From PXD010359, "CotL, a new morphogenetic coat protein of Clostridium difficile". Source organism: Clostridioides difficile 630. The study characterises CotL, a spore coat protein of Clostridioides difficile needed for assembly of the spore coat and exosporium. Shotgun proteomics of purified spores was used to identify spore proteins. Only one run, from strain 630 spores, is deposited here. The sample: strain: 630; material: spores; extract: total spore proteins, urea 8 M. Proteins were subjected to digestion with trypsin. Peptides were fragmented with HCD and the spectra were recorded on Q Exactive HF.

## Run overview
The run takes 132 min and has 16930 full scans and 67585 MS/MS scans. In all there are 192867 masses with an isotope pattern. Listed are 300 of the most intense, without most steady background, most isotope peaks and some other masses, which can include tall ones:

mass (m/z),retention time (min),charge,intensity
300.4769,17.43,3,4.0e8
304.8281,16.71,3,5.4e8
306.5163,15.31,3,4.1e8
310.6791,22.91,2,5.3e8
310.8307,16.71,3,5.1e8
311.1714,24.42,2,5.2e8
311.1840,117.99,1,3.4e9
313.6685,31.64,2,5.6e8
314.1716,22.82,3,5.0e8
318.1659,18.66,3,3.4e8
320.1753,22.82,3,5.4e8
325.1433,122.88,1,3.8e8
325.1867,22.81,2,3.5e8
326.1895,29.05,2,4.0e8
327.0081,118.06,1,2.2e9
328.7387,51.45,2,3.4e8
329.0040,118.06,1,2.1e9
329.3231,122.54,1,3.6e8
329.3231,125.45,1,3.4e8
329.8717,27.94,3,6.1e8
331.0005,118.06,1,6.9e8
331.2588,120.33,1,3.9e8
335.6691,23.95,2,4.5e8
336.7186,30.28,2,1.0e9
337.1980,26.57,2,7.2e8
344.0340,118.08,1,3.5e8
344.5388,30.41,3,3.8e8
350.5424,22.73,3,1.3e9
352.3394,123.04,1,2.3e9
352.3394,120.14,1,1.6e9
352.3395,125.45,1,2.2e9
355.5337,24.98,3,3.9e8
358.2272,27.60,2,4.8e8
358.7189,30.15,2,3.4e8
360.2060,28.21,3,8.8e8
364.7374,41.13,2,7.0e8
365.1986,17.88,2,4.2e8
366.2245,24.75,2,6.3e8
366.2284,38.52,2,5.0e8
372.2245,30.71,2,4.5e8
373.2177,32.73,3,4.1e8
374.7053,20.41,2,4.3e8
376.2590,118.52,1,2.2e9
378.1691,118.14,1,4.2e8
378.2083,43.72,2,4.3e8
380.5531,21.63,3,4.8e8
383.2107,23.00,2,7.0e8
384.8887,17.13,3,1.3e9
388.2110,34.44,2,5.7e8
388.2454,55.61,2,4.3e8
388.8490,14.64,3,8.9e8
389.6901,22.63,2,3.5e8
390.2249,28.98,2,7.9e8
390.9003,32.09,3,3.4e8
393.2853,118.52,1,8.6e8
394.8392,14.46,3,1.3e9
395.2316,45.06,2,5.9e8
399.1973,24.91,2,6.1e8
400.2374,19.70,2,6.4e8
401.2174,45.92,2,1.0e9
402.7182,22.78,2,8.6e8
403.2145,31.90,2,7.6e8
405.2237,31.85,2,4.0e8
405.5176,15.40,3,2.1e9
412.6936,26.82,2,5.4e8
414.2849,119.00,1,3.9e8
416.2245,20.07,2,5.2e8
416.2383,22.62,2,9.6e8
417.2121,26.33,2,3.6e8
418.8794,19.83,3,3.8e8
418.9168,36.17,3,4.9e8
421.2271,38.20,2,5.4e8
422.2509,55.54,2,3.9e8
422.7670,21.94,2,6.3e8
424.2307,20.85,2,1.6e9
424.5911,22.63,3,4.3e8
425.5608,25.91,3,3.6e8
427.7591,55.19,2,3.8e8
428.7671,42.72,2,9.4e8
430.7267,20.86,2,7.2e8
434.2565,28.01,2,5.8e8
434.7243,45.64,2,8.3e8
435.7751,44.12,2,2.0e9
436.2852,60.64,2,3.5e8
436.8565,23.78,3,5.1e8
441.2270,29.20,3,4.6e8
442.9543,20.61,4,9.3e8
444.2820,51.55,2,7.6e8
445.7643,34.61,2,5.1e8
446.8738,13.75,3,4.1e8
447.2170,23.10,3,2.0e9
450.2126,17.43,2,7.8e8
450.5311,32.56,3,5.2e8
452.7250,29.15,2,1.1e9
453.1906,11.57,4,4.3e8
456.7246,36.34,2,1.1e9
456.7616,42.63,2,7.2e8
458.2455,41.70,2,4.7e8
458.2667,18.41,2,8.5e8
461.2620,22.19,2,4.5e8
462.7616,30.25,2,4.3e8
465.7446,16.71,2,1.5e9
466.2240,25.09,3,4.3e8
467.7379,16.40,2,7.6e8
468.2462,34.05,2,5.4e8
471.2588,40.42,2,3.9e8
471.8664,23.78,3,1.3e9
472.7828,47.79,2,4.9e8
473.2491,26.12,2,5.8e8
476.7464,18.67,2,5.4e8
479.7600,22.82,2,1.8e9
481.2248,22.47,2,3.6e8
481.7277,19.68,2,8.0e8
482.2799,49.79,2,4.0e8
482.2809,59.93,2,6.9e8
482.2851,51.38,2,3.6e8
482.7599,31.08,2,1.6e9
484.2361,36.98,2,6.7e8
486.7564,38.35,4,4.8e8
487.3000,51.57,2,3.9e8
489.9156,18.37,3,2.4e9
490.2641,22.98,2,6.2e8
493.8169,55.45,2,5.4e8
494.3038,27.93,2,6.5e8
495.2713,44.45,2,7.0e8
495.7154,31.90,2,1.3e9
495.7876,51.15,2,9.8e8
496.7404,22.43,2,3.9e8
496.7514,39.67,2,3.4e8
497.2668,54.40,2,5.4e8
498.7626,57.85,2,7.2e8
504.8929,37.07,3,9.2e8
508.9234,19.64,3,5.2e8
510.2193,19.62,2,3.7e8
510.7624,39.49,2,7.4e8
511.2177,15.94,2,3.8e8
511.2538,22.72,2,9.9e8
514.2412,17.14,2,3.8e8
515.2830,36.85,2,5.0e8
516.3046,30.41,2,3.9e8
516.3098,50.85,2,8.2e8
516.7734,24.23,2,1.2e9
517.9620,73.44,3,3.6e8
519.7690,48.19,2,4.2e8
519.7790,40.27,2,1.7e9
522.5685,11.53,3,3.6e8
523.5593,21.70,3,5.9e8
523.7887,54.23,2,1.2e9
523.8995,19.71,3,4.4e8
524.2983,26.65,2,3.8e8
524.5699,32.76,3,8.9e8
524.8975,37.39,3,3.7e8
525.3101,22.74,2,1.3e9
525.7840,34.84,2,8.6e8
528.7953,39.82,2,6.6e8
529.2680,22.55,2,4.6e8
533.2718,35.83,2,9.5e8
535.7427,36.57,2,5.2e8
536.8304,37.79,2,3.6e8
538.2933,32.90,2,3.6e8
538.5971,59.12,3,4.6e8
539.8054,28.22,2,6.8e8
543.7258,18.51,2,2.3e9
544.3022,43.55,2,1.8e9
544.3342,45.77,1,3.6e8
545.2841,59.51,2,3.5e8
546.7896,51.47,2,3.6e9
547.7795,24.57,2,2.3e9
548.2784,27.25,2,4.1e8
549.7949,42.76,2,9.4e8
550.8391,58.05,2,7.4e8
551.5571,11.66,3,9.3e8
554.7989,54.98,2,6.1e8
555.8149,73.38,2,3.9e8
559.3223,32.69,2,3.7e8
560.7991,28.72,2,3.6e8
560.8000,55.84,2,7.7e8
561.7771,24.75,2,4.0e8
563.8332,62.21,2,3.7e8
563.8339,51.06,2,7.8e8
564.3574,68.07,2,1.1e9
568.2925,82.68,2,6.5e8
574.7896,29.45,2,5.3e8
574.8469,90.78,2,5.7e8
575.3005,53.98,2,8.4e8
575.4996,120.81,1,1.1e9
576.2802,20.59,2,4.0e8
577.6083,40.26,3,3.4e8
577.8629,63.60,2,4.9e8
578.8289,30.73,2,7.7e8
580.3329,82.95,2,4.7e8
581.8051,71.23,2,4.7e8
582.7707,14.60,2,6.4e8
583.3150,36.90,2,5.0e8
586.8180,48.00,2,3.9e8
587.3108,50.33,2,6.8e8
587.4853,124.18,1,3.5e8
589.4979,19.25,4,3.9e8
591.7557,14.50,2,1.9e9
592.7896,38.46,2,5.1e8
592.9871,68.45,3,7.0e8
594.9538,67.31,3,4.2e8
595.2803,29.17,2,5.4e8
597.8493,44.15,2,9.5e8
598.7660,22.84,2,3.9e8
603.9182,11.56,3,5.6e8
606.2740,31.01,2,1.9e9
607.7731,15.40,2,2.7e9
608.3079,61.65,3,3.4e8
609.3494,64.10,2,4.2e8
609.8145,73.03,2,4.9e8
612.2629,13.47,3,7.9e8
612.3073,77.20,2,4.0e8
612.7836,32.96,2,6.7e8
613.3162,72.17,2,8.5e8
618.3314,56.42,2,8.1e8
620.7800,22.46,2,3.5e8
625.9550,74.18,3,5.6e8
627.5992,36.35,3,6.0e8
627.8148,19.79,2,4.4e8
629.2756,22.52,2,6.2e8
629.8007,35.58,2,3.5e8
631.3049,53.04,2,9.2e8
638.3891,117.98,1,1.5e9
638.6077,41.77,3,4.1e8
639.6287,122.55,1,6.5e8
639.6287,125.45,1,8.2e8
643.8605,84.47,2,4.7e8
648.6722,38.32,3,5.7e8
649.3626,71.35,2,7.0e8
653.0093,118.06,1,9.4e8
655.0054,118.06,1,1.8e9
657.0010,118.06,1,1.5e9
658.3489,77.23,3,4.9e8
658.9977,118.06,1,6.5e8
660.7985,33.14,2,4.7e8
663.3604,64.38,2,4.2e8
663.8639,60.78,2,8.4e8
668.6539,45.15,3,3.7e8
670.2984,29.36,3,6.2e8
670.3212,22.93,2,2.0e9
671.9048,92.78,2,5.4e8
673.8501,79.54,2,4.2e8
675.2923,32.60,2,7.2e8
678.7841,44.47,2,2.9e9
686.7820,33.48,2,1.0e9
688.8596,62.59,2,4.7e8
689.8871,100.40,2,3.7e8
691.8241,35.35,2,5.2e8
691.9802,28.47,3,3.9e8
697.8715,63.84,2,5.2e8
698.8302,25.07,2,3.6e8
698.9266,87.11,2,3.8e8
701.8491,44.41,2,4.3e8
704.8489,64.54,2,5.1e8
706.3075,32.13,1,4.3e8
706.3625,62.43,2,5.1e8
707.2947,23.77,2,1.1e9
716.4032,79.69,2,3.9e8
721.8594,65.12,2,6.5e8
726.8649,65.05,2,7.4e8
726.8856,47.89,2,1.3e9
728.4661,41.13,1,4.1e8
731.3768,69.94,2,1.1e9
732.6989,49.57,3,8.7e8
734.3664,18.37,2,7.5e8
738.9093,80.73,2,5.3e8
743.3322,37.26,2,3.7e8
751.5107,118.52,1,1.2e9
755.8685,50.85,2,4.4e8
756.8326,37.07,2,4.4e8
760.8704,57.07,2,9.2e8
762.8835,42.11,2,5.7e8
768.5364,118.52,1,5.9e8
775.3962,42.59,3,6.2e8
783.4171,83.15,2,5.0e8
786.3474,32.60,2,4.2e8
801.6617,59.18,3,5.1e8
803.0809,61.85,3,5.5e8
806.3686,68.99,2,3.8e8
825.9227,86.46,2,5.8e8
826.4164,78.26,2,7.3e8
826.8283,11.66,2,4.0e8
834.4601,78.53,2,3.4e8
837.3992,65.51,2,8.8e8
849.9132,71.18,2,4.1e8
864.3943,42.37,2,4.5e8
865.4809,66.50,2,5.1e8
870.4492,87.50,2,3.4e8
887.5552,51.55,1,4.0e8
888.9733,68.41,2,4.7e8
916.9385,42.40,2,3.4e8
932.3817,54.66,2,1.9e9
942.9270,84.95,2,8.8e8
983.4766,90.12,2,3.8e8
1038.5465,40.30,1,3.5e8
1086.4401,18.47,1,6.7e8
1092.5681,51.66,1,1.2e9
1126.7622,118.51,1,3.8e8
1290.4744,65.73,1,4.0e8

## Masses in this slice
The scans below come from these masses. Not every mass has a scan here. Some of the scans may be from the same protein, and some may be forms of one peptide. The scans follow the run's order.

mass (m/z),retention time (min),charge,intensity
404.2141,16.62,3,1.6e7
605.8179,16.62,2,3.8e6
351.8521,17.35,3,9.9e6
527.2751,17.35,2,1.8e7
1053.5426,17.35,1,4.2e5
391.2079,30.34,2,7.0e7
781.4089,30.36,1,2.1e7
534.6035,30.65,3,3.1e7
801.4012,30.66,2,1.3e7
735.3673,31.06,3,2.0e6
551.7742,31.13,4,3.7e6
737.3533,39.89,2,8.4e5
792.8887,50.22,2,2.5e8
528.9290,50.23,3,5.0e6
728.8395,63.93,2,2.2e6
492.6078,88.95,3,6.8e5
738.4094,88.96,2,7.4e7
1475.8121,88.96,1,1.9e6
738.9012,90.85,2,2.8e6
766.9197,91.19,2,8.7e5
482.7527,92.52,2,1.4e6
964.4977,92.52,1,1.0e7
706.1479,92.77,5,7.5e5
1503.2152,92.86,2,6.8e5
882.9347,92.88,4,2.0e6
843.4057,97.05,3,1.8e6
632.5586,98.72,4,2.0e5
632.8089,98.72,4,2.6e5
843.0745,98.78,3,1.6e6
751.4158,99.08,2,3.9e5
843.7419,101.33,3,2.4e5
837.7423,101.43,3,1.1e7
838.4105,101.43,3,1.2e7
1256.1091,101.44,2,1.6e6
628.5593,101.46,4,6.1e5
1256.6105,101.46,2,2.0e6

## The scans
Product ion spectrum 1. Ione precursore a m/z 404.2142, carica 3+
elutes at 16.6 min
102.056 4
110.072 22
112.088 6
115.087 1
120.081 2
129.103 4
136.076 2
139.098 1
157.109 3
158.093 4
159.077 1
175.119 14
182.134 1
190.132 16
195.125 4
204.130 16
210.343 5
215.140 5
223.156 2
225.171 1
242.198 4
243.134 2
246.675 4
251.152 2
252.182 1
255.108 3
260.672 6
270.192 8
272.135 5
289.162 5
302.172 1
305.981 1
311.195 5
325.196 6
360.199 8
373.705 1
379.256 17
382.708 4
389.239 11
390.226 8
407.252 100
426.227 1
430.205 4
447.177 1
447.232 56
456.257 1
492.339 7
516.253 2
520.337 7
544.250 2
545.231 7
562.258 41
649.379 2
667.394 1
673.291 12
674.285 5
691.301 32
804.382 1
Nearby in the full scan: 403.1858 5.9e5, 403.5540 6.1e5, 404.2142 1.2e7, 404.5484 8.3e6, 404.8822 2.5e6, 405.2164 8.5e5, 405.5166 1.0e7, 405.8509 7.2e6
Ions assigned:
y1 +R	175.119
y2 +N	289.162
y3 +A	360.199
y4 +S	447.232
y5 +N(deam)	562.258
y6 +E	691.301
y7 +I	804.382
b2 +RL	270.192
b3 +H	407.252
b3 2+	204.130
b4 +I	520.337
b4 2+	260.672
b5 +E	649.379
b5 2+	325.196
b6 2+ +N(deam)	382.708
b7 2+ +S	426.227
y1-H2O	157.109
y1-NH3	158.093
y2-NH3	272.135
y4-NH3	430.205
y5-H2O	544.250
y5-NH3	545.231
y6-H2O	673.291
b2-H2O	252.182
b3-H2O	389.239
b3-NH3	390.226
b3-H2O 2+	195.125
b6-H2O 2+	373.705
a2	242.198
a3	379.256
a4	492.339
int(SA)	159.077
int(IE-CO)	215.140
int(LH-CO)	223.156
int(IE)	243.134
int(LH)	251.152
imm(E)	102.056
imm(H)	110.072
imm(R-NH3)	112.088
Call: RLHIEN(deam)SANR, 99%
Protein: Oxidative stress glutamate synthase (CD630_08280, Q18A21)

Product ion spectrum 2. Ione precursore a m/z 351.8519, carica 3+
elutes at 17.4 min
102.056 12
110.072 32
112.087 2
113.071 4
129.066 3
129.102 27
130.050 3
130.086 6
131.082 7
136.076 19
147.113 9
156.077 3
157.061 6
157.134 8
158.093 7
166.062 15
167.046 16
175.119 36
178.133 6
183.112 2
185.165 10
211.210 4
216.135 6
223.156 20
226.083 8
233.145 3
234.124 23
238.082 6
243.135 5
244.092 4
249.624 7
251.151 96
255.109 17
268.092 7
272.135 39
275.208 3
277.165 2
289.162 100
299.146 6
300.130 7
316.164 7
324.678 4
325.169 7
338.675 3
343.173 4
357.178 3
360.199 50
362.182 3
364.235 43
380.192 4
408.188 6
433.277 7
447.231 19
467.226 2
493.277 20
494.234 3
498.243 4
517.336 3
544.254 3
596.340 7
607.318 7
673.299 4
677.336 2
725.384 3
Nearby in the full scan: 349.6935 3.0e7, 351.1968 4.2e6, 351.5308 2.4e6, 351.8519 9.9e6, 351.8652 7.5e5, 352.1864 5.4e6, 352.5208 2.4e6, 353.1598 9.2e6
Compared with scan 1, the neutral mass is about 157.09 Da lighter. Recurring here: that scan's y1, y2, y3 and y4.
Ions assigned:
y1 +R	175.119
y2 +N	289.162
y3 +A	360.199
y4 +S	447.231
b2 +LH	251.151
b3 +I	364.235
b4 +E	493.277
b5 +N	607.318
y1-NH3	158.093
y2-NH3	272.135
y3-NH3	343.173
y5-NH3	544.254
b6-H2O 2+	338.675
a2	223.156
int(EN-H2O)	226.083
int(IE)	243.135
int(EN)	244.092
int(IEN)	357.178
int(HIE-H2O)	362.182
int(HIE)	380.192
int(HIEN)	494.234
imm(E)	102.056
imm(H)	110.072
imm(R-NH3)	112.087
Call: LHIENSANR, 99%
Protein: Oxidative stress glutamate synthase (CD630_08280, Q18A21)

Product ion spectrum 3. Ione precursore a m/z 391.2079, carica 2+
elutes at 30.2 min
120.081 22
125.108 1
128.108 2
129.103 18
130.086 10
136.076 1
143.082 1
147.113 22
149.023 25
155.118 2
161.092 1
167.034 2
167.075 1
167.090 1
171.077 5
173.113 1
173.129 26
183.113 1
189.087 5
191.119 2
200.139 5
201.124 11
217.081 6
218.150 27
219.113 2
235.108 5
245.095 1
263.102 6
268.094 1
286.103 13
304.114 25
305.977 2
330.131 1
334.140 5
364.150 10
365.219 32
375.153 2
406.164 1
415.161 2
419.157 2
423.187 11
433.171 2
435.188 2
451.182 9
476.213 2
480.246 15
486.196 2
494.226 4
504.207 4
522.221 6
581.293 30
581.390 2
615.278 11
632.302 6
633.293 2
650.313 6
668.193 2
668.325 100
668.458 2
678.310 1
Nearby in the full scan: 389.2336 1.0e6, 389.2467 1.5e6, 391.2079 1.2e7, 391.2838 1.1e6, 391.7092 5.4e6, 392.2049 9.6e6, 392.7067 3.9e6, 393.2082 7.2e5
Ions assigned:
y1 +K	147.113
y2 +A	218.150
y3 +F	365.219
y4 +D	480.246
y5 +T	581.293
y6 +S	668.325
b2 +IS	201.124
y1-H2O	129.103
y1-NH3	130.086
y2-H2O	200.139
y6-H2O	650.313
b2-H2O	183.113
a2	173.129
int(ST-CO)	161.092
int(ST-H2O)	171.077
int(ST)	189.087
int(FA-CO)	191.119
int(TD)	217.081
int(FA)	219.113
int(DF-CO)	235.108
int(DF)	263.102
int(STD-H2O)	286.103
int(STD)	304.114
int(DFA)	334.140
int(TDF)	364.150
int(TDFA)	435.188
int(STDF)	451.182
imm(F)	120.081
Call: ISTDFAK, 99%
Protein: Oxidative stress glutamate synthase (CD630_08280, Q18A21)

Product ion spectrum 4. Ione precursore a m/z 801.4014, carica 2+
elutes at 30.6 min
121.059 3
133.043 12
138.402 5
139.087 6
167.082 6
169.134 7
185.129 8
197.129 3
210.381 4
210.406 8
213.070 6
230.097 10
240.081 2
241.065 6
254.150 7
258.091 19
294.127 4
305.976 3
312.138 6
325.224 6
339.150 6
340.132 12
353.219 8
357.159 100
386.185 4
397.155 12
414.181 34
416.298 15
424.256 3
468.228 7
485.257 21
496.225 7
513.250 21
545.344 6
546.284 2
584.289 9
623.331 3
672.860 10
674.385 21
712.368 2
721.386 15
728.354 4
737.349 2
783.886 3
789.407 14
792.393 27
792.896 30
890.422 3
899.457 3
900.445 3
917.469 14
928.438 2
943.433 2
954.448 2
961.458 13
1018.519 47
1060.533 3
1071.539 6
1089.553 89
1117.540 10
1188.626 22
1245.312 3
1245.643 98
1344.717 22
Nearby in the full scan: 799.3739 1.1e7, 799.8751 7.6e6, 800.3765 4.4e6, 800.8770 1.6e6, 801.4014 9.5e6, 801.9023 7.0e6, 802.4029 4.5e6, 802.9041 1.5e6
Ions assigned:
y3 +LRK	416.298
y4 +E	545.344
y5 +E	674.385
y6 +D	789.407
y7 +Q	917.469
y8 +T	1018.519
y9 +A	1089.553
y10 +V	1188.626
y11 +G	1245.643
y11 2+	623.331
y12 +V	1344.717
y12 2+	672.860
y13 2+ +P	721.386
b2 +C(cam)P	258.091
b3 +V	357.159
b4 +G	414.181
b5 +V	513.250
b6 +A	584.289
b13 2+	728.354
y7-H2O	899.457
y7-NH3	900.445
y9-H2O	1071.539
b2-H2O	240.081
b3-H2O	339.150
a1	133.043
a2	230.097
a4	386.185
a5	485.257
parent-H2O 2+	792.393
parent-NH3 2+	792.896
int(PV-CO)	169.134
int(PV)	197.129
int(PVG)	254.150
int(PVGV)	353.219
int(PVGVA)	424.256
Call: C(cam)PVGVATQDEELRK, 99%
Protein: Oxidative stress glutamate synthase (CD630_08280, Q18A21)

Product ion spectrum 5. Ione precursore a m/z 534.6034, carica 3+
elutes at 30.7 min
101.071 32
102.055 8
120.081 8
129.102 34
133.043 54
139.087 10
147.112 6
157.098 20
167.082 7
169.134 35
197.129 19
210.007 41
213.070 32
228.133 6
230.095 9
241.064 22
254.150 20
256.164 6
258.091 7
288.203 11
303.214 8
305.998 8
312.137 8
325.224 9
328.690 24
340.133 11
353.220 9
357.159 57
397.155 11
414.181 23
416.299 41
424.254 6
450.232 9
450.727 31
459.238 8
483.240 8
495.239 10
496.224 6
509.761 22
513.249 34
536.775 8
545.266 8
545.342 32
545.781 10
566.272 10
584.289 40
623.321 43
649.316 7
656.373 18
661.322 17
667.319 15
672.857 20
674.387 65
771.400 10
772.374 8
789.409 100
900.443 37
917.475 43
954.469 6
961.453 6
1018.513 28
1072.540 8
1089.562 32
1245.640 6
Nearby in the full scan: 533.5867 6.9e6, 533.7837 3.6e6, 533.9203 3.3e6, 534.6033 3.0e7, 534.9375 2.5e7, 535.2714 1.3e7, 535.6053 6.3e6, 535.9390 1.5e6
The same neutral mass as scan 4, in a different charge state and at about the same time. Recurring here: scan 4's y5, y6, y7, y8, y9, y11, y11 2+ and y12 2+.
Ions assigned:
y1 +K	147.112
y2 +R	303.214
y3 +L	416.299
y4 +E	545.342
y5 +E	674.387
y6 +D	789.409
y7 +Q	917.475
y7 2+	459.238
y8 +T	1018.513
y8 2+	509.761
y9 +A	1089.562
y11 +GV	1245.640
y11 2+	623.321
y12 2+ +V	672.857
b2 +C(cam)P	258.091
b3 +V	357.159
b4 +G	414.181
b5 +V	513.249
b6 +A	584.289
y1-H2O	129.102
y5-H2O	656.373
y5-H2O 2+	328.690
y6-H2O	771.400
y6-NH3	772.374
y7-NH3	900.443
y7-H2O 2+	450.232
y7-NH3 2+	450.727
y9-NH3	1072.540
y9-NH3 2+	536.775
b5-H2O	495.239
b6-H2O	566.272
b7-H2O	667.319
a1	133.043
a2	230.095
int(VG)	157.098
int(PV-CO)	169.134
int(PV)	197.129
int(GVA)	228.133
int(PVG)	254.150
int(VGV)	256.164
int(PVGV)	353.220
int(PVGVA)	424.254
imm(Q)	101.071
imm(E)	102.055
Call: C(cam)PVGVATQDEELRK, 99%
Protein: Oxidative stress glutamate synthase (CD630_08280, Q18A21)

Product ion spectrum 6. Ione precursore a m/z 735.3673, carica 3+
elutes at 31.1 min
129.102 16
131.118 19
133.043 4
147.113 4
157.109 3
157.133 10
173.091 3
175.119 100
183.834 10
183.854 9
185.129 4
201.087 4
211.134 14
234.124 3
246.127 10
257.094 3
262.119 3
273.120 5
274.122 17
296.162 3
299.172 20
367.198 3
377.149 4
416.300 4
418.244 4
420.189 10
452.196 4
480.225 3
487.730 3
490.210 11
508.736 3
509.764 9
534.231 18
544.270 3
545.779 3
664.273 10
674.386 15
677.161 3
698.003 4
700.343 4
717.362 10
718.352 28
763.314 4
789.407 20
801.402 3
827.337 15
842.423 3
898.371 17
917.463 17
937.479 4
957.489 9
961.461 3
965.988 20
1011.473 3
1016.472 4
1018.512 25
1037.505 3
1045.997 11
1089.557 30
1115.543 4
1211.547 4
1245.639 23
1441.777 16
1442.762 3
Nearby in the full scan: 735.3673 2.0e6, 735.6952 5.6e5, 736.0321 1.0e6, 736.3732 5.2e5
Against scan 5, this peptide measures about 602.29 Da heavier. Recurring here: that scan's y3, y5, y6, y7, y8, y8 2+, y9 and y11. Shifted by that mass: scan 5's b4 to 1016.472 (b10 here), b5 to 1115.543 (b11 here).
Ions assigned:
y1 +K	147.113
y3 +LR	416.300
y5 +EE	674.386
y6 +D	789.407
y7 +Q	917.463
y8 +T	1018.512
y8 2+	509.764
y9 +A	1089.557
y11 +GV	1245.639
y13 +PV	1441.777
y14 2+ +C(cam)	801.402
y17 2+ +SGK	937.479
y18 2+ +G	965.988
y19 2+ +C(cam)	1045.997
b2 +IC(cam)	274.122
b7	763.314
b9 2+ +PV	480.225
b10 +G	1016.472
b10 2+	508.736
b11 +V	1115.543
y1-H2O	129.102
y18-NH3 2+	957.489
y19-NH3 2+	1037.505
a2	246.127
imm(C(cam))	133.043
Call: IC(cam)GSGKC(cam)PVGVATQDEELRK, 99%
Protein: Oxidative stress glutamate synthase (CD630_08280, Q18A21)

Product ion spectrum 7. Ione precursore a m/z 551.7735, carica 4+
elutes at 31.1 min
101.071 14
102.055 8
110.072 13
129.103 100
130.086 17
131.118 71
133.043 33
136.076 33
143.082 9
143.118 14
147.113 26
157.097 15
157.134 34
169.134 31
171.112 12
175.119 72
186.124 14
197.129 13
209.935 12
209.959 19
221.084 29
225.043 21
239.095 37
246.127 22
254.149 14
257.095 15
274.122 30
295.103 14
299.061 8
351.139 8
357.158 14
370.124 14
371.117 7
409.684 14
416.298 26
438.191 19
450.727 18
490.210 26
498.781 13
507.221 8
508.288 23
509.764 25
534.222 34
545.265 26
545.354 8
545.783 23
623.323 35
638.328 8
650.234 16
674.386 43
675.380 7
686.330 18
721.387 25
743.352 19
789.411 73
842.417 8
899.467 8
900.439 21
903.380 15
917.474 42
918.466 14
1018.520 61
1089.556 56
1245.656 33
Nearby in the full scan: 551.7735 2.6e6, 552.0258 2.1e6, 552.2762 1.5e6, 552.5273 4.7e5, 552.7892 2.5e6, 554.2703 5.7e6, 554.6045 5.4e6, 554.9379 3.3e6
Same neutral mass as scan 6, in a different charge state and at about the same time. The peaks in common include scan 6's y3, y5, y6, y7, y8, y8 2+, y9 and y11.
Ions assigned:
y1 +K	147.113
y3 +LR	416.298
y5 +EE	674.386
y6 +D	789.411
y7 +Q	917.474
y8 +T	1018.520
y8 2+	509.764
y9 +A	1089.556
y11 +GV	1245.656
y11 2+	623.323
y13 2+ +PV	721.387
b2 +IC(cam)	274.122
y1-H2O	129.103
y1-NH3	130.086
y7-H2O	899.467
y7-NH3	900.439
y7-NH3 2+	450.727
a2	246.127
int(PVG)	254.149
int(C(cam)PV)	357.158
imm(Q)	101.071
imm(E)	102.055
imm(C(cam))	133.043
Call: IC(cam)GSGKC(cam)PVGVATQDEELRK, 99%
Protein: Oxidative stress glutamate synthase (CD630_08280, Q18A21)

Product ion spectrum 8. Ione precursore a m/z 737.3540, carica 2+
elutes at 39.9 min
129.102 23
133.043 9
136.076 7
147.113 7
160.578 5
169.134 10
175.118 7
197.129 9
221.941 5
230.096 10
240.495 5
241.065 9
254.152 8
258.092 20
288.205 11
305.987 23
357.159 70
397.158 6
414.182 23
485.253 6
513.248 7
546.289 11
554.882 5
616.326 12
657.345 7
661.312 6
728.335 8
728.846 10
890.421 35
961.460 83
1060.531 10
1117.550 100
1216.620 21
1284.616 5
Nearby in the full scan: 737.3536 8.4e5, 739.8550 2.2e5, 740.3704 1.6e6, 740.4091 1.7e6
Relative to scan 4, this peptide measures about 128.09 Da lighter. Shared peaks include that scan's b2, b3, b4 and b5. Moved by the same mass: scan 4's y3 to 288.205 (y2 here), y5 to 546.289 (y4 here), y6 to 661.312 (y5 here), y8 to 890.421 (y7 here), y9 to 961.460 (y8 here).
Ions assigned:
y1 +R	175.118
y2 +L	288.205
y4 +EE	546.289
y5 +D	661.312
y7 +TQ	890.421
y8 +A	961.460
y9 +V	1060.531
y10 +G	1117.550
y11 +V	1216.620
y12 2+ +P	657.345
b2 +C(cam)P	258.092
b3 +V	357.159
b4 +G	414.182
b5 +V	513.248
a1	133.043
a2	230.096
a5	485.253
parent-NH3 2+	728.846
int(PV-CO)	169.134
int(PV)	197.129
int(PVG)	254.152
Call: C(cam)PVGVATQDEELR, 99%
Protein: Oxidative stress glutamate synthase (CD630_08280, Q18A21)

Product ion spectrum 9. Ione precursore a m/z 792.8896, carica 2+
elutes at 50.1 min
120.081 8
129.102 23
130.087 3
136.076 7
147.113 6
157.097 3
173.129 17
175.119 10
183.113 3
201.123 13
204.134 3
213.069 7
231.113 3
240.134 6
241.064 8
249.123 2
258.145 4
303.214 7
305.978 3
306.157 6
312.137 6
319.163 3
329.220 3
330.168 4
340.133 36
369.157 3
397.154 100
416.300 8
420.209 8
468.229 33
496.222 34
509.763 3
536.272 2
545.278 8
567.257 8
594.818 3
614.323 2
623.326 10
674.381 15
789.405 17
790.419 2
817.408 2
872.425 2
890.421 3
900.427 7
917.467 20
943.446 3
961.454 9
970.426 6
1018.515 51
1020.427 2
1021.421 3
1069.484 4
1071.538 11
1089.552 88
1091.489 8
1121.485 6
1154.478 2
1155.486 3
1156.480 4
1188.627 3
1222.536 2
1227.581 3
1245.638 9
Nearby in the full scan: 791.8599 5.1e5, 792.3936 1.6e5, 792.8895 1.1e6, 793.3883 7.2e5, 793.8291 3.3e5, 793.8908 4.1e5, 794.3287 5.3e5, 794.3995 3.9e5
Against scan 4, the neutral mass is about 17.02 Da lighter. Shared peaks include scan 4's y5, y6, y7, y8, y9, y10, y11 and y11 2+. Moved by the same mass: scan 4's b2 to 241.064, b3 to 340.133, b4 to 397.154, b5 to 496.222, b6 to 567.257.
Ions assigned:
y1 +K	147.113
y2 +R	303.214
y3 +L	416.300
y5 +EE	674.381
y6 +D	789.405
y7 +Q	917.467
y8 +T	1018.515
y8 2+	509.763
y9 +A	1089.552
y9 2+	545.278
y10 +V	1188.627
y10 2+	594.818
y11 +G	1245.638
y11 2+	623.326
b2 +C(pyrocam)P	241.064
b3 +V	340.133
b4 +G	397.154
b5 +V	496.222
b6 +A	567.257
y1-H2O	129.102
y1-NH3	130.087
y7-NH3	900.427
y9-H2O	1071.538
y9-H2O 2+	536.272
y11-H2O 2+	614.323
a2	213.069
a3	312.137
a4	369.157
a5	468.229
int(VG)	157.097
Call: C(pyrocam)PVGVATQDEELRK, 75% / none of these, 25%
Protein: Oxidative stress glutamate synthase (CD630_08280, Q18A21), if the peptide is right

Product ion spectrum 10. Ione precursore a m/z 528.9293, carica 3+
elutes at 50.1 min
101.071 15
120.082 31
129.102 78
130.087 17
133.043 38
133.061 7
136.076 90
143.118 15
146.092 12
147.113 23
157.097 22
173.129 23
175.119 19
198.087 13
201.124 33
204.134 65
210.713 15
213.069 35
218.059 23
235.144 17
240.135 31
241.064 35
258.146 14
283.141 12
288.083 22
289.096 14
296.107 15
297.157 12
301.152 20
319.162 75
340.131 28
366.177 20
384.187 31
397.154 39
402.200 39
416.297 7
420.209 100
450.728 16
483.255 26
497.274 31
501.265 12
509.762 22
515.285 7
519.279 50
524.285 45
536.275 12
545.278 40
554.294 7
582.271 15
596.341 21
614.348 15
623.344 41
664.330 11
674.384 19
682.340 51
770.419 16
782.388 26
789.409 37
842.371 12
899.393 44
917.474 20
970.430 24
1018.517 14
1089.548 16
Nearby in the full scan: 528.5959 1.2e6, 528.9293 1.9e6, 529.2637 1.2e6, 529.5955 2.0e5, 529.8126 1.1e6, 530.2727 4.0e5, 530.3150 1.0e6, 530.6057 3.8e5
Relative to scan 4, this peptide measures about 17.02 Da lighter. Shared peaks include scan 4's y3, y5, y6, y7, y8 and y9. Moved by the same mass: that scan's b2 to 241.064, b3 to 340.131, b4 to 397.154.
Ions assigned:
y1 +K	147.113
y3 +LR	416.297
y5 +EE	674.384
y6 +D	789.409
y7 +Q	917.474
y8 +T	1018.517
y8 2+	509.762
y9 +A	1089.548
y9 2+	545.278
b2 +C(pyrocam)P	241.064
b3 +V	340.131
b4 +G	397.154
y1-H2O	129.102
y1-NH3	130.087
y7-NH3 2+	450.728
y9-H2O 2+	536.275
a2	213.069
int(ATQ-H2O)	283.141
int(ATQ)	301.152
imm(Q)	101.071
Call: C(pyrocam)PVGVATQDEELRK, 75% / none of these, 25%
Protein: Oxidative stress glutamate synthase (CD630_08280, Q18A21), if the peptide is right

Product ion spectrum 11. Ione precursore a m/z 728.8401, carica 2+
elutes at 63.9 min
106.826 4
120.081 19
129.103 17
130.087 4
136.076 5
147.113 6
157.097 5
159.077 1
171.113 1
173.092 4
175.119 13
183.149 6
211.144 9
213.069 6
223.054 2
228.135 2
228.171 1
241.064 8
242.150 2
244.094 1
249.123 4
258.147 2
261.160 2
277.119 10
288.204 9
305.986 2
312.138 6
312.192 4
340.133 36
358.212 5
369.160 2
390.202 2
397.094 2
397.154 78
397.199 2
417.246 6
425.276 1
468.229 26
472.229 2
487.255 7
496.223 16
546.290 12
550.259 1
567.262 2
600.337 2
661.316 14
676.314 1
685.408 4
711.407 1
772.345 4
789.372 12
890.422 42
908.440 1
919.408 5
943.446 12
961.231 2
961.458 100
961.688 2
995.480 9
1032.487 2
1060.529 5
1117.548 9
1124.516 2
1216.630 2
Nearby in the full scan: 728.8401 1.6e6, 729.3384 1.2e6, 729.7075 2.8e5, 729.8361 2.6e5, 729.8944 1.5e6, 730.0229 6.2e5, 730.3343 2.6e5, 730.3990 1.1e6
Relative to scan 8, this peptide measures about 17.03 Da lighter. The peaks in common include that scan's y1, y2, y4, y5, y7, y8, y9 and y10. Moved by the same mass: scan 8's b2 to 241.064, b3 to 340.133, b4 to 397.154, b5 to 496.223.
Ions assigned:
y1 +R	175.119
y2 +L	288.204
y3 +E	417.246
y4 +E	546.290
y5 +D	661.316
y6 +Q	789.372
y7 +T	890.422
y8 +A	961.458
y9 +V	1060.529
y10 +G	1117.548
b2 +C(pyrocam)P	241.064
b3 +V	340.133
b4 +G	397.154
b5 +V	496.223
b6 +A	567.262
y6-NH3	772.345
y8-H2O	943.446
y8-H2O 2+	472.229
b2-H2O	223.054
a2	213.069
a3	312.138
a4	369.160
a5	468.229
int(VG-CO)	129.103
int(VG)	157.097
int(VA)	171.113
int(AT)	173.092
int(GVA)	228.135
int(QD)	244.094
Call: C(pyrocam)PVGVATQDEELR, 75% / none of these, 25%
Protein: Oxidative stress glutamate synthase (CD630_08280, Q18A21), if the peptide is right

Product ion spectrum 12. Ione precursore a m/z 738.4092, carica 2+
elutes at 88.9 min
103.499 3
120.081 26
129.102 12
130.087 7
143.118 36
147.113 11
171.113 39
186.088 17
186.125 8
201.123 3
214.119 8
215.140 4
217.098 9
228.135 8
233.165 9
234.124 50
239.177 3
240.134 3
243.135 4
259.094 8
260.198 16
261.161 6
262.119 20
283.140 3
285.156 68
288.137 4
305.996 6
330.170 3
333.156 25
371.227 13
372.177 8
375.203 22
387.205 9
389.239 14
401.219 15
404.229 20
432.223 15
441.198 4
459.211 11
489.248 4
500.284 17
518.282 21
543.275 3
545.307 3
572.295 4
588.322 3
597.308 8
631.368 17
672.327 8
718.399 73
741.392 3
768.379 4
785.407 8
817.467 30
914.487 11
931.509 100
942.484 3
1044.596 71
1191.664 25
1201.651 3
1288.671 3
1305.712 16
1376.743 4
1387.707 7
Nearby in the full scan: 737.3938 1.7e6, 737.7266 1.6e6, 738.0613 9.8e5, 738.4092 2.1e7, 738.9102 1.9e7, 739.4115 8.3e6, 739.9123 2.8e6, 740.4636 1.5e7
Ions assigned:
y1 +K	147.113
y2 +L	260.198
y3 +E	389.239
y4 +E	518.282
y5 +L	631.368
y6 +S	718.399
y7 +V	817.467
y8 +N	931.509
y9 +L	1044.596
y10 +F	1191.664
y11 +N	1305.712
y12 +A	1376.743
b2 +VA	171.113
b3 +N	285.156
b4 +F	432.223
b5 +L	545.307
y1-H2O	129.102
y1-NH3	130.087
y3-H2O	371.227
y8-NH3	914.487
y11-NH3	1288.671
b7-NH3	741.392
a2	143.118
a4	404.229
int(AN)	186.088
int(NV-CO)	186.125
int(SL)	201.123
int(NV)	214.119
int(LE-CO)	215.140
int(LN)	228.135
int(FL-CO)	233.165
int(NF-CO)	234.124
int(LE)	243.135
int(EE)	259.094
int(FL)	261.161
int(NF)	262.119
int(ANF)	333.156
int(LEE)	372.177
int(NFL)	375.203
int(SLEE)	459.211
int(NFLN)	489.248
imm(F)	120.081
Call: VANFLNVSLEELK, 99%
Protein: Oxidative stress glutamate synthase (CD630_08280, Q18A21)

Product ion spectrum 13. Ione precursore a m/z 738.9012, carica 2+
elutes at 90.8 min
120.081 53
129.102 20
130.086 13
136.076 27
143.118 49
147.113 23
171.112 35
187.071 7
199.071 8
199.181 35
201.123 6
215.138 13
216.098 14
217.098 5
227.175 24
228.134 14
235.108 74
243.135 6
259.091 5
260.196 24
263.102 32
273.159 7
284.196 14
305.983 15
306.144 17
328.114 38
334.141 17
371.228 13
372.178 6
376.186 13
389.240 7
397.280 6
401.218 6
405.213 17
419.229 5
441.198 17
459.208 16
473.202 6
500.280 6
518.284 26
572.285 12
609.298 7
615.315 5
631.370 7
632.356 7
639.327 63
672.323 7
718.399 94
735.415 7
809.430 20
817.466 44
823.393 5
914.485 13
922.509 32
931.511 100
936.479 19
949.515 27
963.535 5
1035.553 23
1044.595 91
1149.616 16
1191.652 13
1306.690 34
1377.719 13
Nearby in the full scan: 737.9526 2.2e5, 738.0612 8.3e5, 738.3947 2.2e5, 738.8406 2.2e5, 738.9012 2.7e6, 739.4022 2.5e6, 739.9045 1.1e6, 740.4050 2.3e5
Against scan 12, this peptide measures about 0.98 Da heavier. Shared peaks include scan 12's y3, y4, y5, y6, y7, y8, y9 and y10. Moved by the same mass: that scan's y11 to 1306.690, y12 to 1377.719.
Ions assigned:
y1 +K	147.113
y2 +L	260.196
y3 +E	389.240
y4 +E	518.284
y5 +L	631.370
y6 +S	718.399
y7 +V	817.466
y8 +N	931.511
y9 +L	1044.595
y10 +F	1191.652
y11 +N(deam)	1306.690
y12 +A	1377.719
b2 +VA	171.112
y1-H2O	129.102
y1-NH3	130.086
y3-H2O	371.228
y8-NH3	914.485
a2	143.118
int(AN(deam))	187.071
int(SL)	201.123
int(LE-CO)	215.138
int(LN)	228.134
int(N(deam)F-CO)	235.108
int(LE)	243.135
int(EE)	259.091
int(N(deam)F)	263.102
int(AN(deam)F)	334.141
int(LEE)	372.178
int(N(deam)FL)	376.186
int(SLEE)	459.208
imm(F)	120.081
Call: VAN(deam)FLNVSLEELK, 99%
Protein: Oxidative stress glutamate synthase (CD630_08280, Q18A21)

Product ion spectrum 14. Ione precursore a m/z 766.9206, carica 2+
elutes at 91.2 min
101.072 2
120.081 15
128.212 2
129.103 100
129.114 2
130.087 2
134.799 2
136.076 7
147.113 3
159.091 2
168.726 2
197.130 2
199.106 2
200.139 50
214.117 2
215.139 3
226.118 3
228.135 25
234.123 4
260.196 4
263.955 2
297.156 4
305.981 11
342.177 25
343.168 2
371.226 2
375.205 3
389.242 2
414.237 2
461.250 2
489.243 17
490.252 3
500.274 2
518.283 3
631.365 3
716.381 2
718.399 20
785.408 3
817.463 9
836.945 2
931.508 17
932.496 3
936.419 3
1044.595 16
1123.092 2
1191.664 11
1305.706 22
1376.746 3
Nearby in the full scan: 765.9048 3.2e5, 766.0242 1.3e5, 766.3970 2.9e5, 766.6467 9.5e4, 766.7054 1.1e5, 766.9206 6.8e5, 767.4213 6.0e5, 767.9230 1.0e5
Compared with scan 12, this peptide measures about 57.02 Da heavier. Shared peaks include that scan's y5, y6, y7, y8, y9, y10, y11 and y12. Moved by the same mass: that scan's b2 to 228.135, b3 to 342.177, b4 to 489.243.
Ions assigned:
y1 +K	147.113
y2 +L	260.196
y3 +E	389.242
y4 +E	518.283
y5 +L	631.365
y6 +S	718.399
y7 +V	817.463
y8 +N	931.508
y9 +L	1044.595
y10 +F	1191.664
y11 +N	1305.706
y12 +A	1376.746
b2 +(cam)-VA	228.135
b3 +N	342.177
b4 +F	489.243
b6 +LN	716.381
y1-NH3	130.087
y3-H2O	371.226
y4-H2O	500.274
a1	129.103
a2	200.139
a4	461.250
int(NV)	214.117
int(NFL)	375.205
int(LNVS)	414.237
imm(F)	120.081
Call: (cam)-VANFLNVSLEELK, 90%
Protein: Oxidative stress glutamate synthase (CD630_08280, Q18A21)

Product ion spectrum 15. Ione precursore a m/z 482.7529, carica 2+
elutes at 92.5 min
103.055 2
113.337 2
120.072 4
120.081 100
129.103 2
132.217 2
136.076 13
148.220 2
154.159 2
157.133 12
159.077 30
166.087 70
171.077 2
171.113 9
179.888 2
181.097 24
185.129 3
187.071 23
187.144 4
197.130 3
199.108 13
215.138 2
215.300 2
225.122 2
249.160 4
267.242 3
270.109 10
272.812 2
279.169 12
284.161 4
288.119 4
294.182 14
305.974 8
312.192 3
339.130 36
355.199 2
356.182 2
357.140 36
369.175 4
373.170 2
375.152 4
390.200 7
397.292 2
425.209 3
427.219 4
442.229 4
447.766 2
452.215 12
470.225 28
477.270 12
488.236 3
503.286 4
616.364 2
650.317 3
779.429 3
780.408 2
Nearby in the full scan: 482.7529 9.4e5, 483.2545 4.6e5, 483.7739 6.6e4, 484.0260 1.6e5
Ions assigned:
y1 +F	166.087
y2 +I	279.169
y4 +PT	477.270
b2 +DA	187.071
b3 +T	288.119
b4 +S	375.152
b5 +I	488.236
b3-H2O	270.109
b4-H2O	357.140
b5-H2O	470.225
a2	159.077
int(PT-CO)	171.113
int(PT-H2O)	181.097
int(TI-CO)	187.144
int(TI-H2O)	197.130
int(PT)	199.108
int(TI)	215.138
int(IPT-H2O)	294.182
int(IPT)	312.192
imm(F)	120.081
Call: DATSIPTIF, 99%
Protein: Oxidative stress glutamate synthase (CD630_08280, Q18A21)

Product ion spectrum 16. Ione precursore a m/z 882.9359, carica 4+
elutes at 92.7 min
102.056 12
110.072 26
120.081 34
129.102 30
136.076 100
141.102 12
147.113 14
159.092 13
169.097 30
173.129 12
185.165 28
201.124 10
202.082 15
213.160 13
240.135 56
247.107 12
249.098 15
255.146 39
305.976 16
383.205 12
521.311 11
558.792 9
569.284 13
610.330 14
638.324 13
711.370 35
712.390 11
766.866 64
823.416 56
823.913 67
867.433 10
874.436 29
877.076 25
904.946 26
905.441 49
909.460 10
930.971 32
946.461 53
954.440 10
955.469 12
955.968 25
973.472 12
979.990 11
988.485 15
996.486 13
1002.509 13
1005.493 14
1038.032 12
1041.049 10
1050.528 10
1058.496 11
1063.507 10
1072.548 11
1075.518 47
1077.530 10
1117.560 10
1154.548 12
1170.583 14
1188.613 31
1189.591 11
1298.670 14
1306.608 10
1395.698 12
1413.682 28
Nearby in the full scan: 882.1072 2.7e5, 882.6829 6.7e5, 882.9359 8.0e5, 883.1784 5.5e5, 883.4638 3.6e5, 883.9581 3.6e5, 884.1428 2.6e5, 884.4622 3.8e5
Ions assigned:
y2 +HV	255.146
y3 +Q	383.205
y5 +NI	610.330
y6 +T	711.370
y7 +Y	874.436
y8 +N	988.485
y9 +S	1075.518
y10 +I	1188.613
b2 +IS	201.124
b6	638.324
b10 2+	558.792
b14 2+	766.866
b15 2+ +L	823.416
b16 2+ +Y	904.946
b17 2+ +T	955.469
y9-NH3	1058.496
y10-H2O	1170.583
b3-H2O	240.135
b17-H2O 2+	946.461
b18-NH3 2+	996.486
a2	173.129
int(NS)	202.082
imm(E)	102.056
imm(H)	110.072
imm(Y)	136.076
b15 2+ iso1	823.913
b16 2+ iso1	905.441
b17 2+ iso1	955.968
Call: ISGHKDIHDLSVDDLYTVNSEISNYTNIQHV as its M+2 isotope, 95%
Protein: Oxidative stress glutamate synthase (CD630_08280, Q18A21)

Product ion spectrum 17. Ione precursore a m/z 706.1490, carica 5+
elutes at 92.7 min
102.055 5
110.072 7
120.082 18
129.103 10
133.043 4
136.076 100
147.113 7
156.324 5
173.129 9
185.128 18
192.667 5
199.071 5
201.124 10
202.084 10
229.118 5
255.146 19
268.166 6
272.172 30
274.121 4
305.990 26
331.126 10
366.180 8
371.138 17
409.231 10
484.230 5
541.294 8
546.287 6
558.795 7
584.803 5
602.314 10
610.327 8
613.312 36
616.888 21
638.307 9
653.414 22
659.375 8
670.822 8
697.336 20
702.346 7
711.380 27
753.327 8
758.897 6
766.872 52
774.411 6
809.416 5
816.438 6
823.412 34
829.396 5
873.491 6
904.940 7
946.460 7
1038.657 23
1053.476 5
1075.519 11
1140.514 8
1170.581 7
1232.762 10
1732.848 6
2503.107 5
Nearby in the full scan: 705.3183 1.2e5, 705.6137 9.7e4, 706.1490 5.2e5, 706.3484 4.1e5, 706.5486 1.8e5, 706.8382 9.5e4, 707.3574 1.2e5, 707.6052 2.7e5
Ions assigned:
y2 +HV	255.146
y5 +NIQ	610.327
y6 +T	711.380
y9 +SNY	1075.519
b2 +IS	201.124
b10 2+	558.795
b11 2+ +S	602.314
b14 2+ +VDD	766.872
b15 2+ +L	823.412
b16 2+ +Y	904.940
y3-NH3	366.180
b17-H2O 2+	946.460
a2	173.129
int(NS)	202.084
int(DI)	229.118
int(NSE)	331.126
imm(E)	102.055
imm(H)	110.072
imm(Y)	136.076
Call: ISGHKDIHDLSVDDLYTVNSEISNYTNIQHV, 90%
Protein: Oxidative stress glutamate synthase (CD630_08280, Q18A21)

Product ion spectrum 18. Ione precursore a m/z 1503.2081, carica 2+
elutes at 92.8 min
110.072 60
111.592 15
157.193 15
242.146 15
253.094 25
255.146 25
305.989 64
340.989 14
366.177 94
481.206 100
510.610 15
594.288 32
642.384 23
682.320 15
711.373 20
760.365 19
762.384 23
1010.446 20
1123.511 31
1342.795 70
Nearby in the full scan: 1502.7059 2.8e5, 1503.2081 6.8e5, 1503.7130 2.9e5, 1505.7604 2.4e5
Ions assigned:
y2 +HV	255.146
y6	711.373
b3 +DIH	366.177
b4 +D	481.206
b5 +L	594.288
b9	1010.446
b10 +L	1123.511
b7-H2O	762.384
int(HD)	253.094
imm(H)	110.072
Call: DIHDLSVDDLYTVNSEISNYTNIQHV as its M+1 isotope, 50% / DIHDLSVDDLYTVN(deam)SEISNYTNIQHV, 20% / DIHDLSVDDLYTVNSEISN(deam)YTNIQHV, 15% / none of these, 15%
Protein: Oxidative stress glutamate synthase (CD630_08280, Q18A21)

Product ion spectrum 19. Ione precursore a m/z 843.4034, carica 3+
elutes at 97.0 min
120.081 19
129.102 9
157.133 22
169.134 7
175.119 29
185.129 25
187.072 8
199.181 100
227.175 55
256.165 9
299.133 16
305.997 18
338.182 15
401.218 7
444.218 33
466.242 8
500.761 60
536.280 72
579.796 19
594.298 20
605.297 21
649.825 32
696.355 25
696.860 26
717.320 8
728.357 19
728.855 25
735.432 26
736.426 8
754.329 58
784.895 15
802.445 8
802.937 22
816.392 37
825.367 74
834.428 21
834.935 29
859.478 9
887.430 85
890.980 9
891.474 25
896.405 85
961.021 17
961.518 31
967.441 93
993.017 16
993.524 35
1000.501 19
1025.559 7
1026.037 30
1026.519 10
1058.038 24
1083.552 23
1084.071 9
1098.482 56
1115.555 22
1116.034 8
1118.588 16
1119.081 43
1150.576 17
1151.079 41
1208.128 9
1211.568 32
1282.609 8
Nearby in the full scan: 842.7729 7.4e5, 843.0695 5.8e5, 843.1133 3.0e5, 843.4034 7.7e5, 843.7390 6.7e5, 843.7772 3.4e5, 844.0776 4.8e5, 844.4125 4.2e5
Ions assigned:
y1 +R	175.119
y2 +Y	338.182
y3 +Q	466.242
y4 +Q	594.298
y5 +C(cam)	754.329
y6 +A	825.367
y7 +A	896.405
y8 +A	967.441
y9 +M	1098.482
y10 +L	1211.568
y11 +A	1282.609
b2 +AI	185.129
b3 +A	256.165
b8	717.320
b9 +V	816.392
b10 +A	887.430
a2	157.133
Call: AIAM(ox)GADAVAIASSALMAAAC(cam)QQYR as its M+1 isotope, 90%
Protein: Oxidative stress glutamate synthase (CD630_08280, Q18A21)

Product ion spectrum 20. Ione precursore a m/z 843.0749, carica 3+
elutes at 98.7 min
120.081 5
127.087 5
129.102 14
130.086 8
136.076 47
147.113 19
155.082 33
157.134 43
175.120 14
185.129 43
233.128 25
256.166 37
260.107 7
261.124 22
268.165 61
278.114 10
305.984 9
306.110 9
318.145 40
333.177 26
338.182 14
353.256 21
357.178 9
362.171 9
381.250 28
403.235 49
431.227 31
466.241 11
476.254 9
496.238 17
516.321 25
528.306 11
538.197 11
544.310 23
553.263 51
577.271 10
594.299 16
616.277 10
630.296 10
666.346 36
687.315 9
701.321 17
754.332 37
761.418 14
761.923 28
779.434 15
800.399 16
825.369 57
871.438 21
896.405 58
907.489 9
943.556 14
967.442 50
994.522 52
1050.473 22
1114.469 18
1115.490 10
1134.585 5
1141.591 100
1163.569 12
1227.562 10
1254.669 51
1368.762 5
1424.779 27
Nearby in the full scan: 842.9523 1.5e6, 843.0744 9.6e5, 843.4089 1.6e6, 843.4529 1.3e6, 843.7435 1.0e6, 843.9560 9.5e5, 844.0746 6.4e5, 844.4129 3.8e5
Ions assigned:
y1 +R	175.120
y2 +Y	338.182
y3 +Q	466.241
y4 +Q	594.299
y5 +C(cam)	754.332
y6 +A	825.369
y7 +A	896.405
y8 +A	967.442
y9 +M(ox)	1114.469
y10 +L	1227.562
b2 +AI	185.129
b3 +A	256.166
b7	630.296
b9 +AV	800.399
b10 +A	871.438
y4-NH3	577.271
y9-CH4SO	1050.473
y10-CH4SO	1163.569
a2	157.134
int(AMG)	260.107
int(ADAV)	357.178
imm(Y)	136.076
Call: AIAMGADAVAIASSALM(ox)AAAC(cam)QQYR, 99%
Protein: Oxidative stress glutamate synthase (CD630_08280, Q18A21)
Likely interfering peptide: YPGLIFSQILGYGEK (2+, m/z 842.95): y1 147.113, b2 261.124, b3 318.145, y3 333.177, b4 431.227, y4 496.238, b5 544.310, y5 553.263, y6 666.346, y7 779.434, y8 907.489, y9 994.522, y10 1141.591, y11 1254.669, y13 1424.779

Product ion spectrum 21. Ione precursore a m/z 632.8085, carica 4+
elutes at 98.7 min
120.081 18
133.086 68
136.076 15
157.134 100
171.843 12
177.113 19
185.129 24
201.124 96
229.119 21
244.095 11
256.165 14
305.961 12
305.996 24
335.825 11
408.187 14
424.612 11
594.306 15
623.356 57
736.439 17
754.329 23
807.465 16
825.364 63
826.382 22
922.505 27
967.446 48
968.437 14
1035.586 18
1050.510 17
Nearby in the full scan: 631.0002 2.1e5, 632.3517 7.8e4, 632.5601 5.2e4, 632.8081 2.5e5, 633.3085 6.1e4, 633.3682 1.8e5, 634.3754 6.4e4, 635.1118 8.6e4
Ions assigned:
y4	594.306
y5 +C(cam)	754.329
y6 +A	825.364
y8 +AA	967.446
b2 +AI	185.129
b3 +A	256.165
a2	157.134
int(GAD)	244.095
imm(Y)	136.076
Call: AIAMGADAVAIASSALM(ox)AAAC(cam)QQYR as its M+1 isotope, 50% / AIAM(ox)GADAVAIASSALMAAAC(cam)QQYR as its M+1 isotope, 35%
Protein: Oxidative stress glutamate synthase (CD630_08280, Q18A21)

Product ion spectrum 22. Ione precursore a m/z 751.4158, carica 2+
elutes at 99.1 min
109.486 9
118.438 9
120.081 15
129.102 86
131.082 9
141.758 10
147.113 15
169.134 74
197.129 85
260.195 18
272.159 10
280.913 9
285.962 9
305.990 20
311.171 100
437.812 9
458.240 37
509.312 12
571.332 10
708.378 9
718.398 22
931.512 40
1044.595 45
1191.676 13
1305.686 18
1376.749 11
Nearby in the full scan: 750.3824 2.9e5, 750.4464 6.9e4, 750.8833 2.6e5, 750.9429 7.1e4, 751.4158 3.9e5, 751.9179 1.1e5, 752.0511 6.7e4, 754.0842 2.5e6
Compared with scan 12, the neutral mass is about 26.01 Da heavier. Recurring here: that scan's y1, y2, y6, y8, y9, y10 and y12. Moved by the same mass: that scan's b2 to 197.129, b3 to 311.171, b4 to 458.240.
Ions assigned:
y1 +K	147.113
y2 +L	260.195
y6	718.398
y8 +NV	931.512
y9 +L	1044.595
y10 +F	1191.676
y12 +AN	1376.749
b2 +(+26)-VA	197.129
b3 +N	311.171
b4 +F	458.240
y1-H2O	129.102
a2	169.134
imm(F)	120.081
Call: (+26)-VANFLNVSLEELK, 85% / none of these, 15%
Protein: Oxidative stress glutamate synthase (CD630_08280, Q18A21)

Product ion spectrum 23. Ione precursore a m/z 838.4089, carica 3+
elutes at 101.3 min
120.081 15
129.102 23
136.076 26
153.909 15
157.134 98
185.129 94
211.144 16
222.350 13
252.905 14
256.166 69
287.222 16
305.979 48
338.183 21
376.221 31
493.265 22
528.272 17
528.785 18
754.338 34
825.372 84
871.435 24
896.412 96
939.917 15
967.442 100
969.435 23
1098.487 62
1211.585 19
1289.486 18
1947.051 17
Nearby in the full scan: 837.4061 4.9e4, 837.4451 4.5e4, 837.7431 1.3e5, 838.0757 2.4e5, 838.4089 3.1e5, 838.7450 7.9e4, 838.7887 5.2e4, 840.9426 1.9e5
Ions assigned:
y2 +YR	338.183
y5 +C(cam)QQ	754.338
y6 +A	825.372
y7 +A	896.412
y8 +A	967.442
y9 +M	1098.487
y10 +L	1211.585
b2 +AI	185.129
b3 +A	256.166
b10	871.435
a2	157.134
imm(Y)	136.076
Call: AIAMGADAVAIASSALMAAAC(cam)QQYR as its M+2 isotope, 90%
Protein: Oxidative stress glutamate synthase (CD630_08280, Q18A21)

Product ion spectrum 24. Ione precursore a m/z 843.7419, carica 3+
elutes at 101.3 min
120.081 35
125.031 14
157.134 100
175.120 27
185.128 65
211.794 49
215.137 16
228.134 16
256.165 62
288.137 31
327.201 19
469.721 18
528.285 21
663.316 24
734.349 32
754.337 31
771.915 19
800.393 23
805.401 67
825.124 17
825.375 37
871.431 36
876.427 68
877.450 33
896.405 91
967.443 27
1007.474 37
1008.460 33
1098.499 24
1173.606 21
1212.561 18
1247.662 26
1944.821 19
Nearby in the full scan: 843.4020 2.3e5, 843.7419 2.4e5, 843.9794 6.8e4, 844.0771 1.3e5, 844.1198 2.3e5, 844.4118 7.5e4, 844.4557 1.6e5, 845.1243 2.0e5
Ions assigned:
y1 +R	175.120
y5	754.337
y6 +A	825.375
y7 +A	896.405
y8 +A	967.443
b2 +AI	185.128
b3 +A	256.165
b9	800.393
b10 +A	871.431
a2	157.134
Call: AIAMGADAVAIASSALM(ox)AAAC(cam)QQYR as its M+2 isotope, 90%
Protein: Oxidative stress glutamate synthase (CD630_08280, Q18A21)

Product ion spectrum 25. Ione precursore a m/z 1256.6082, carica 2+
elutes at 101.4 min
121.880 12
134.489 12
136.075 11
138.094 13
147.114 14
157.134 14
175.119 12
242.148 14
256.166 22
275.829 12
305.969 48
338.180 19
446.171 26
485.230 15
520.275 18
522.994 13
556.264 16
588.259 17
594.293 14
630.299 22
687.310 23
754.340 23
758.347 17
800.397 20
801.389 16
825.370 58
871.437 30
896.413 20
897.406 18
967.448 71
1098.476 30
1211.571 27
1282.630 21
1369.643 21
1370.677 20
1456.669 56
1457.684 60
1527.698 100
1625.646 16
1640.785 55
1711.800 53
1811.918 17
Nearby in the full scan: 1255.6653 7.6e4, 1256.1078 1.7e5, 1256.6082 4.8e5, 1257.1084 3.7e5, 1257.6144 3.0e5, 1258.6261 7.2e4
Ions assigned:
y1 +R	175.119
y2 +Y	338.180
y4 +QQ	594.293
y5 +C(cam)	754.340
y6 +A	825.370
y7 +A	896.413
y8 +A	967.448
y9 +M	1098.476
y10 +L	1211.571
y12 +SA	1369.643
y13 +S	1456.669
y14 +A	1527.698
y15 +I	1640.785
y16 +A	1711.800
b3 +AIA	256.166
b7	630.299
b9 +AV	800.397
b10 +A	871.437
b15-H2O	1282.630
a2	157.134
int(AVA)	242.148
imm(Y)	136.075
y13 iso1	1457.684
Call: AIAMGADAVAIASSALMAAAC(cam)QQYR as its M+1 isotope, 99%
Protein: Oxidative stress glutamate synthase (CD630_08280, Q18A21)

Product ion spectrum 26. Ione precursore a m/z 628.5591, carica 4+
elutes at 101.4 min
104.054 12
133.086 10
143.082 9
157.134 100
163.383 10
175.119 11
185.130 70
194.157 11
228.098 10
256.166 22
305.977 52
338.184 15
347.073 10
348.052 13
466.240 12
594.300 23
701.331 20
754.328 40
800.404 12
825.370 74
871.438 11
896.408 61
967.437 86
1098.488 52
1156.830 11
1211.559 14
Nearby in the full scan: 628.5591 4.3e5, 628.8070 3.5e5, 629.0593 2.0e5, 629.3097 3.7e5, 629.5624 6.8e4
Against scan 20, this peptide measures about 16.00 Da lighter. Recurring here: that scan's y1, y2, y3, y4, y5, y6, y7 and y8. Moved by the same mass: scan 20's y9 to 1098.488, y10 to 1211.559.
Ions assigned:
y1 +R	175.119
y2 +Y	338.184
y3 +Q	466.240
y4 +Q	594.300
y5 +C(cam)	754.328
y6 +A	825.370
y7 +A	896.408
y8 +A	967.437
y9 +M	1098.488
y10 +L	1211.559
b2 +AI	185.130
b3 +A	256.166
b8	701.331
b9 +V	800.404
b10 +A	871.438
a2	157.134
int(AA)	143.082
imm(M)	104.054
Call: AIAMGADAVAIASSALMAAAC(cam)QQYR, 99%
Protein: Oxidative stress glutamate synthase (CD630_08280, Q18A21)

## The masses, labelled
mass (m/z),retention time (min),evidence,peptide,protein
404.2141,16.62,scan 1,RLHIEN(deam)SANR,Oxidative stress glutamate synthase (Q18A21)
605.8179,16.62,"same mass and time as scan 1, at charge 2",RLHIEN(deam)SANR,Oxidative stress glutamate synthase (Q18A21)
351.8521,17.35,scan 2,LHIENSANR,Oxidative stress glutamate synthase (Q18A21)
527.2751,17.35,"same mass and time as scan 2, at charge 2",LHIENSANR,Oxidative stress glutamate synthase (Q18A21)
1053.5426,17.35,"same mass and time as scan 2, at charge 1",LHIENSANR,Oxidative stress glutamate synthase (Q18A21)
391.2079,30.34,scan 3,ISTDFAK,Oxidative stress glutamate synthase (Q18A21)
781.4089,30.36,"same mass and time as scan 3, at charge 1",ISTDFAK,Oxidative stress glutamate synthase (Q18A21)
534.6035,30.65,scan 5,C(cam)PVGVATQDEELRK,Oxidative stress glutamate synthase (Q18A21)
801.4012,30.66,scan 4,C(cam)PVGVATQDEELRK,Oxidative stress glutamate synthase (Q18A21)
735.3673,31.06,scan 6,IC(cam)GSGKC(cam)PVGVATQDEELRK,Oxidative stress glutamate synthase (Q18A21)
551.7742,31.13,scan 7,IC(cam)GSGKC(cam)PVGVATQDEELRK,Oxidative stress glutamate synthase (Q18A21)
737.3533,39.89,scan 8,C(cam)PVGVATQDEELR,Oxidative stress glutamate synthase (Q18A21)
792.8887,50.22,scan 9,C(pyrocam)PVGVATQDEELRK (uncertain),"Oxidative stress glutamate synthase (Q18A21), if the peptide is right"
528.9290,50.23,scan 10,C(pyrocam)PVGVATQDEELRK (uncertain),"Oxidative stress glutamate synthase (Q18A21), if the peptide is right"
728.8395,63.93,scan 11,C(pyrocam)PVGVATQDEELR (uncertain),"Oxidative stress glutamate synthase (Q18A21), if the peptide is right"
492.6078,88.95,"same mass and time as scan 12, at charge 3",VANFLNVSLEELK,Oxidative stress glutamate synthase (Q18A21)
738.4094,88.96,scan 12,VANFLNVSLEELK,Oxidative stress glutamate synthase (Q18A21)
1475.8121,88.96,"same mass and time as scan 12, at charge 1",VANFLNVSLEELK,Oxidative stress glutamate synthase (Q18A21)
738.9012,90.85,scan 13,VAN(deam)FLNVSLEELK,Oxidative stress glutamate synthase (Q18A21)
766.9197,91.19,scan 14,(cam)-VANFLNVSLEELK,Oxidative stress glutamate synthase (Q18A21)
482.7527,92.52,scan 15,DATSIPTIF,Oxidative stress glutamate synthase (Q18A21)
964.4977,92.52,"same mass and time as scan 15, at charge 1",DATSIPTIF,Oxidative stress glutamate synthase (Q18A21)
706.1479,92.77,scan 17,ISGHKDIHDLSVDDLYTVNSEISNYTNIQHV,Oxidative stress glutamate synthase (Q18A21)
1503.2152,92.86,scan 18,DIHDLSVDDLYTVNSEISNYTNIQHV as its M+1 isotope (uncertain),Oxidative stress glutamate synthase (Q18A21)
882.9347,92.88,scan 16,ISGHKDIHDLSVDDLYTVNSEISNYTNIQHV as its M+2 isotope,Oxidative stress glutamate synthase (Q18A21)
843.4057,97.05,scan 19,AIAM(ox)GADAVAIASSALMAAAC(cam)QQYR as its M+1 isotope,Oxidative stress glutamate synthase (Q18A21)
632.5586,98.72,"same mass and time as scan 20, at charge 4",AIAMGADAVAIASSALM(ox)AAAC(cam)QQYR,Oxidative stress glutamate synthase (Q18A21)
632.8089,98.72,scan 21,AIAMGADAVAIASSALM(ox)AAAC(cam)QQYR as its M+1 isotope (site uncertain),Oxidative stress glutamate synthase (Q18A21)
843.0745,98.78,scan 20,AIAMGADAVAIASSALM(ox)AAAC(cam)QQYR,Oxidative stress glutamate synthase (Q18A21)
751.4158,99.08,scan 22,(+26)-VANFLNVSLEELK,Oxidative stress glutamate synthase (Q18A21)
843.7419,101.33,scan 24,AIAMGADAVAIASSALM(ox)AAAC(cam)QQYR as its M+2 isotope,Oxidative stress glutamate synthase (Q18A21)
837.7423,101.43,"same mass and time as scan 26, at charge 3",AIAMGADAVAIASSALMAAAC(cam)QQYR,Oxidative stress glutamate synthase (Q18A21)
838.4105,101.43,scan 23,AIAMGADAVAIASSALMAAAC(cam)QQYR as its M+2 isotope,Oxidative stress glutamate synthase (Q18A21)
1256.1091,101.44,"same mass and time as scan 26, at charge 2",AIAMGADAVAIASSALMAAAC(cam)QQYR,Oxidative stress glutamate synthase (Q18A21)
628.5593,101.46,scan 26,AIAMGADAVAIASSALMAAAC(cam)QQYR,Oxidative stress glutamate synthase (Q18A21)
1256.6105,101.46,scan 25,AIAMGADAVAIASSALMAAAC(cam)QQYR as its M+1 isotope,Oxidative stress glutamate synthase (Q18A21)

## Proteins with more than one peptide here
- Scans 1, 2, 3, 4, 5, 6, 7, 8, 12, 13, 14, 15, 16, 17, 18, 19, 20, 21, 22, 23, 24, 25 and 26: 11 peptides of Oxidative stress glutamate synthase (CD630_08280, Q18A21). These scans cover residues 337-345, 371-445 and 450-480 of its 480 residues. Scans 9, 10 and 11 may belong here too.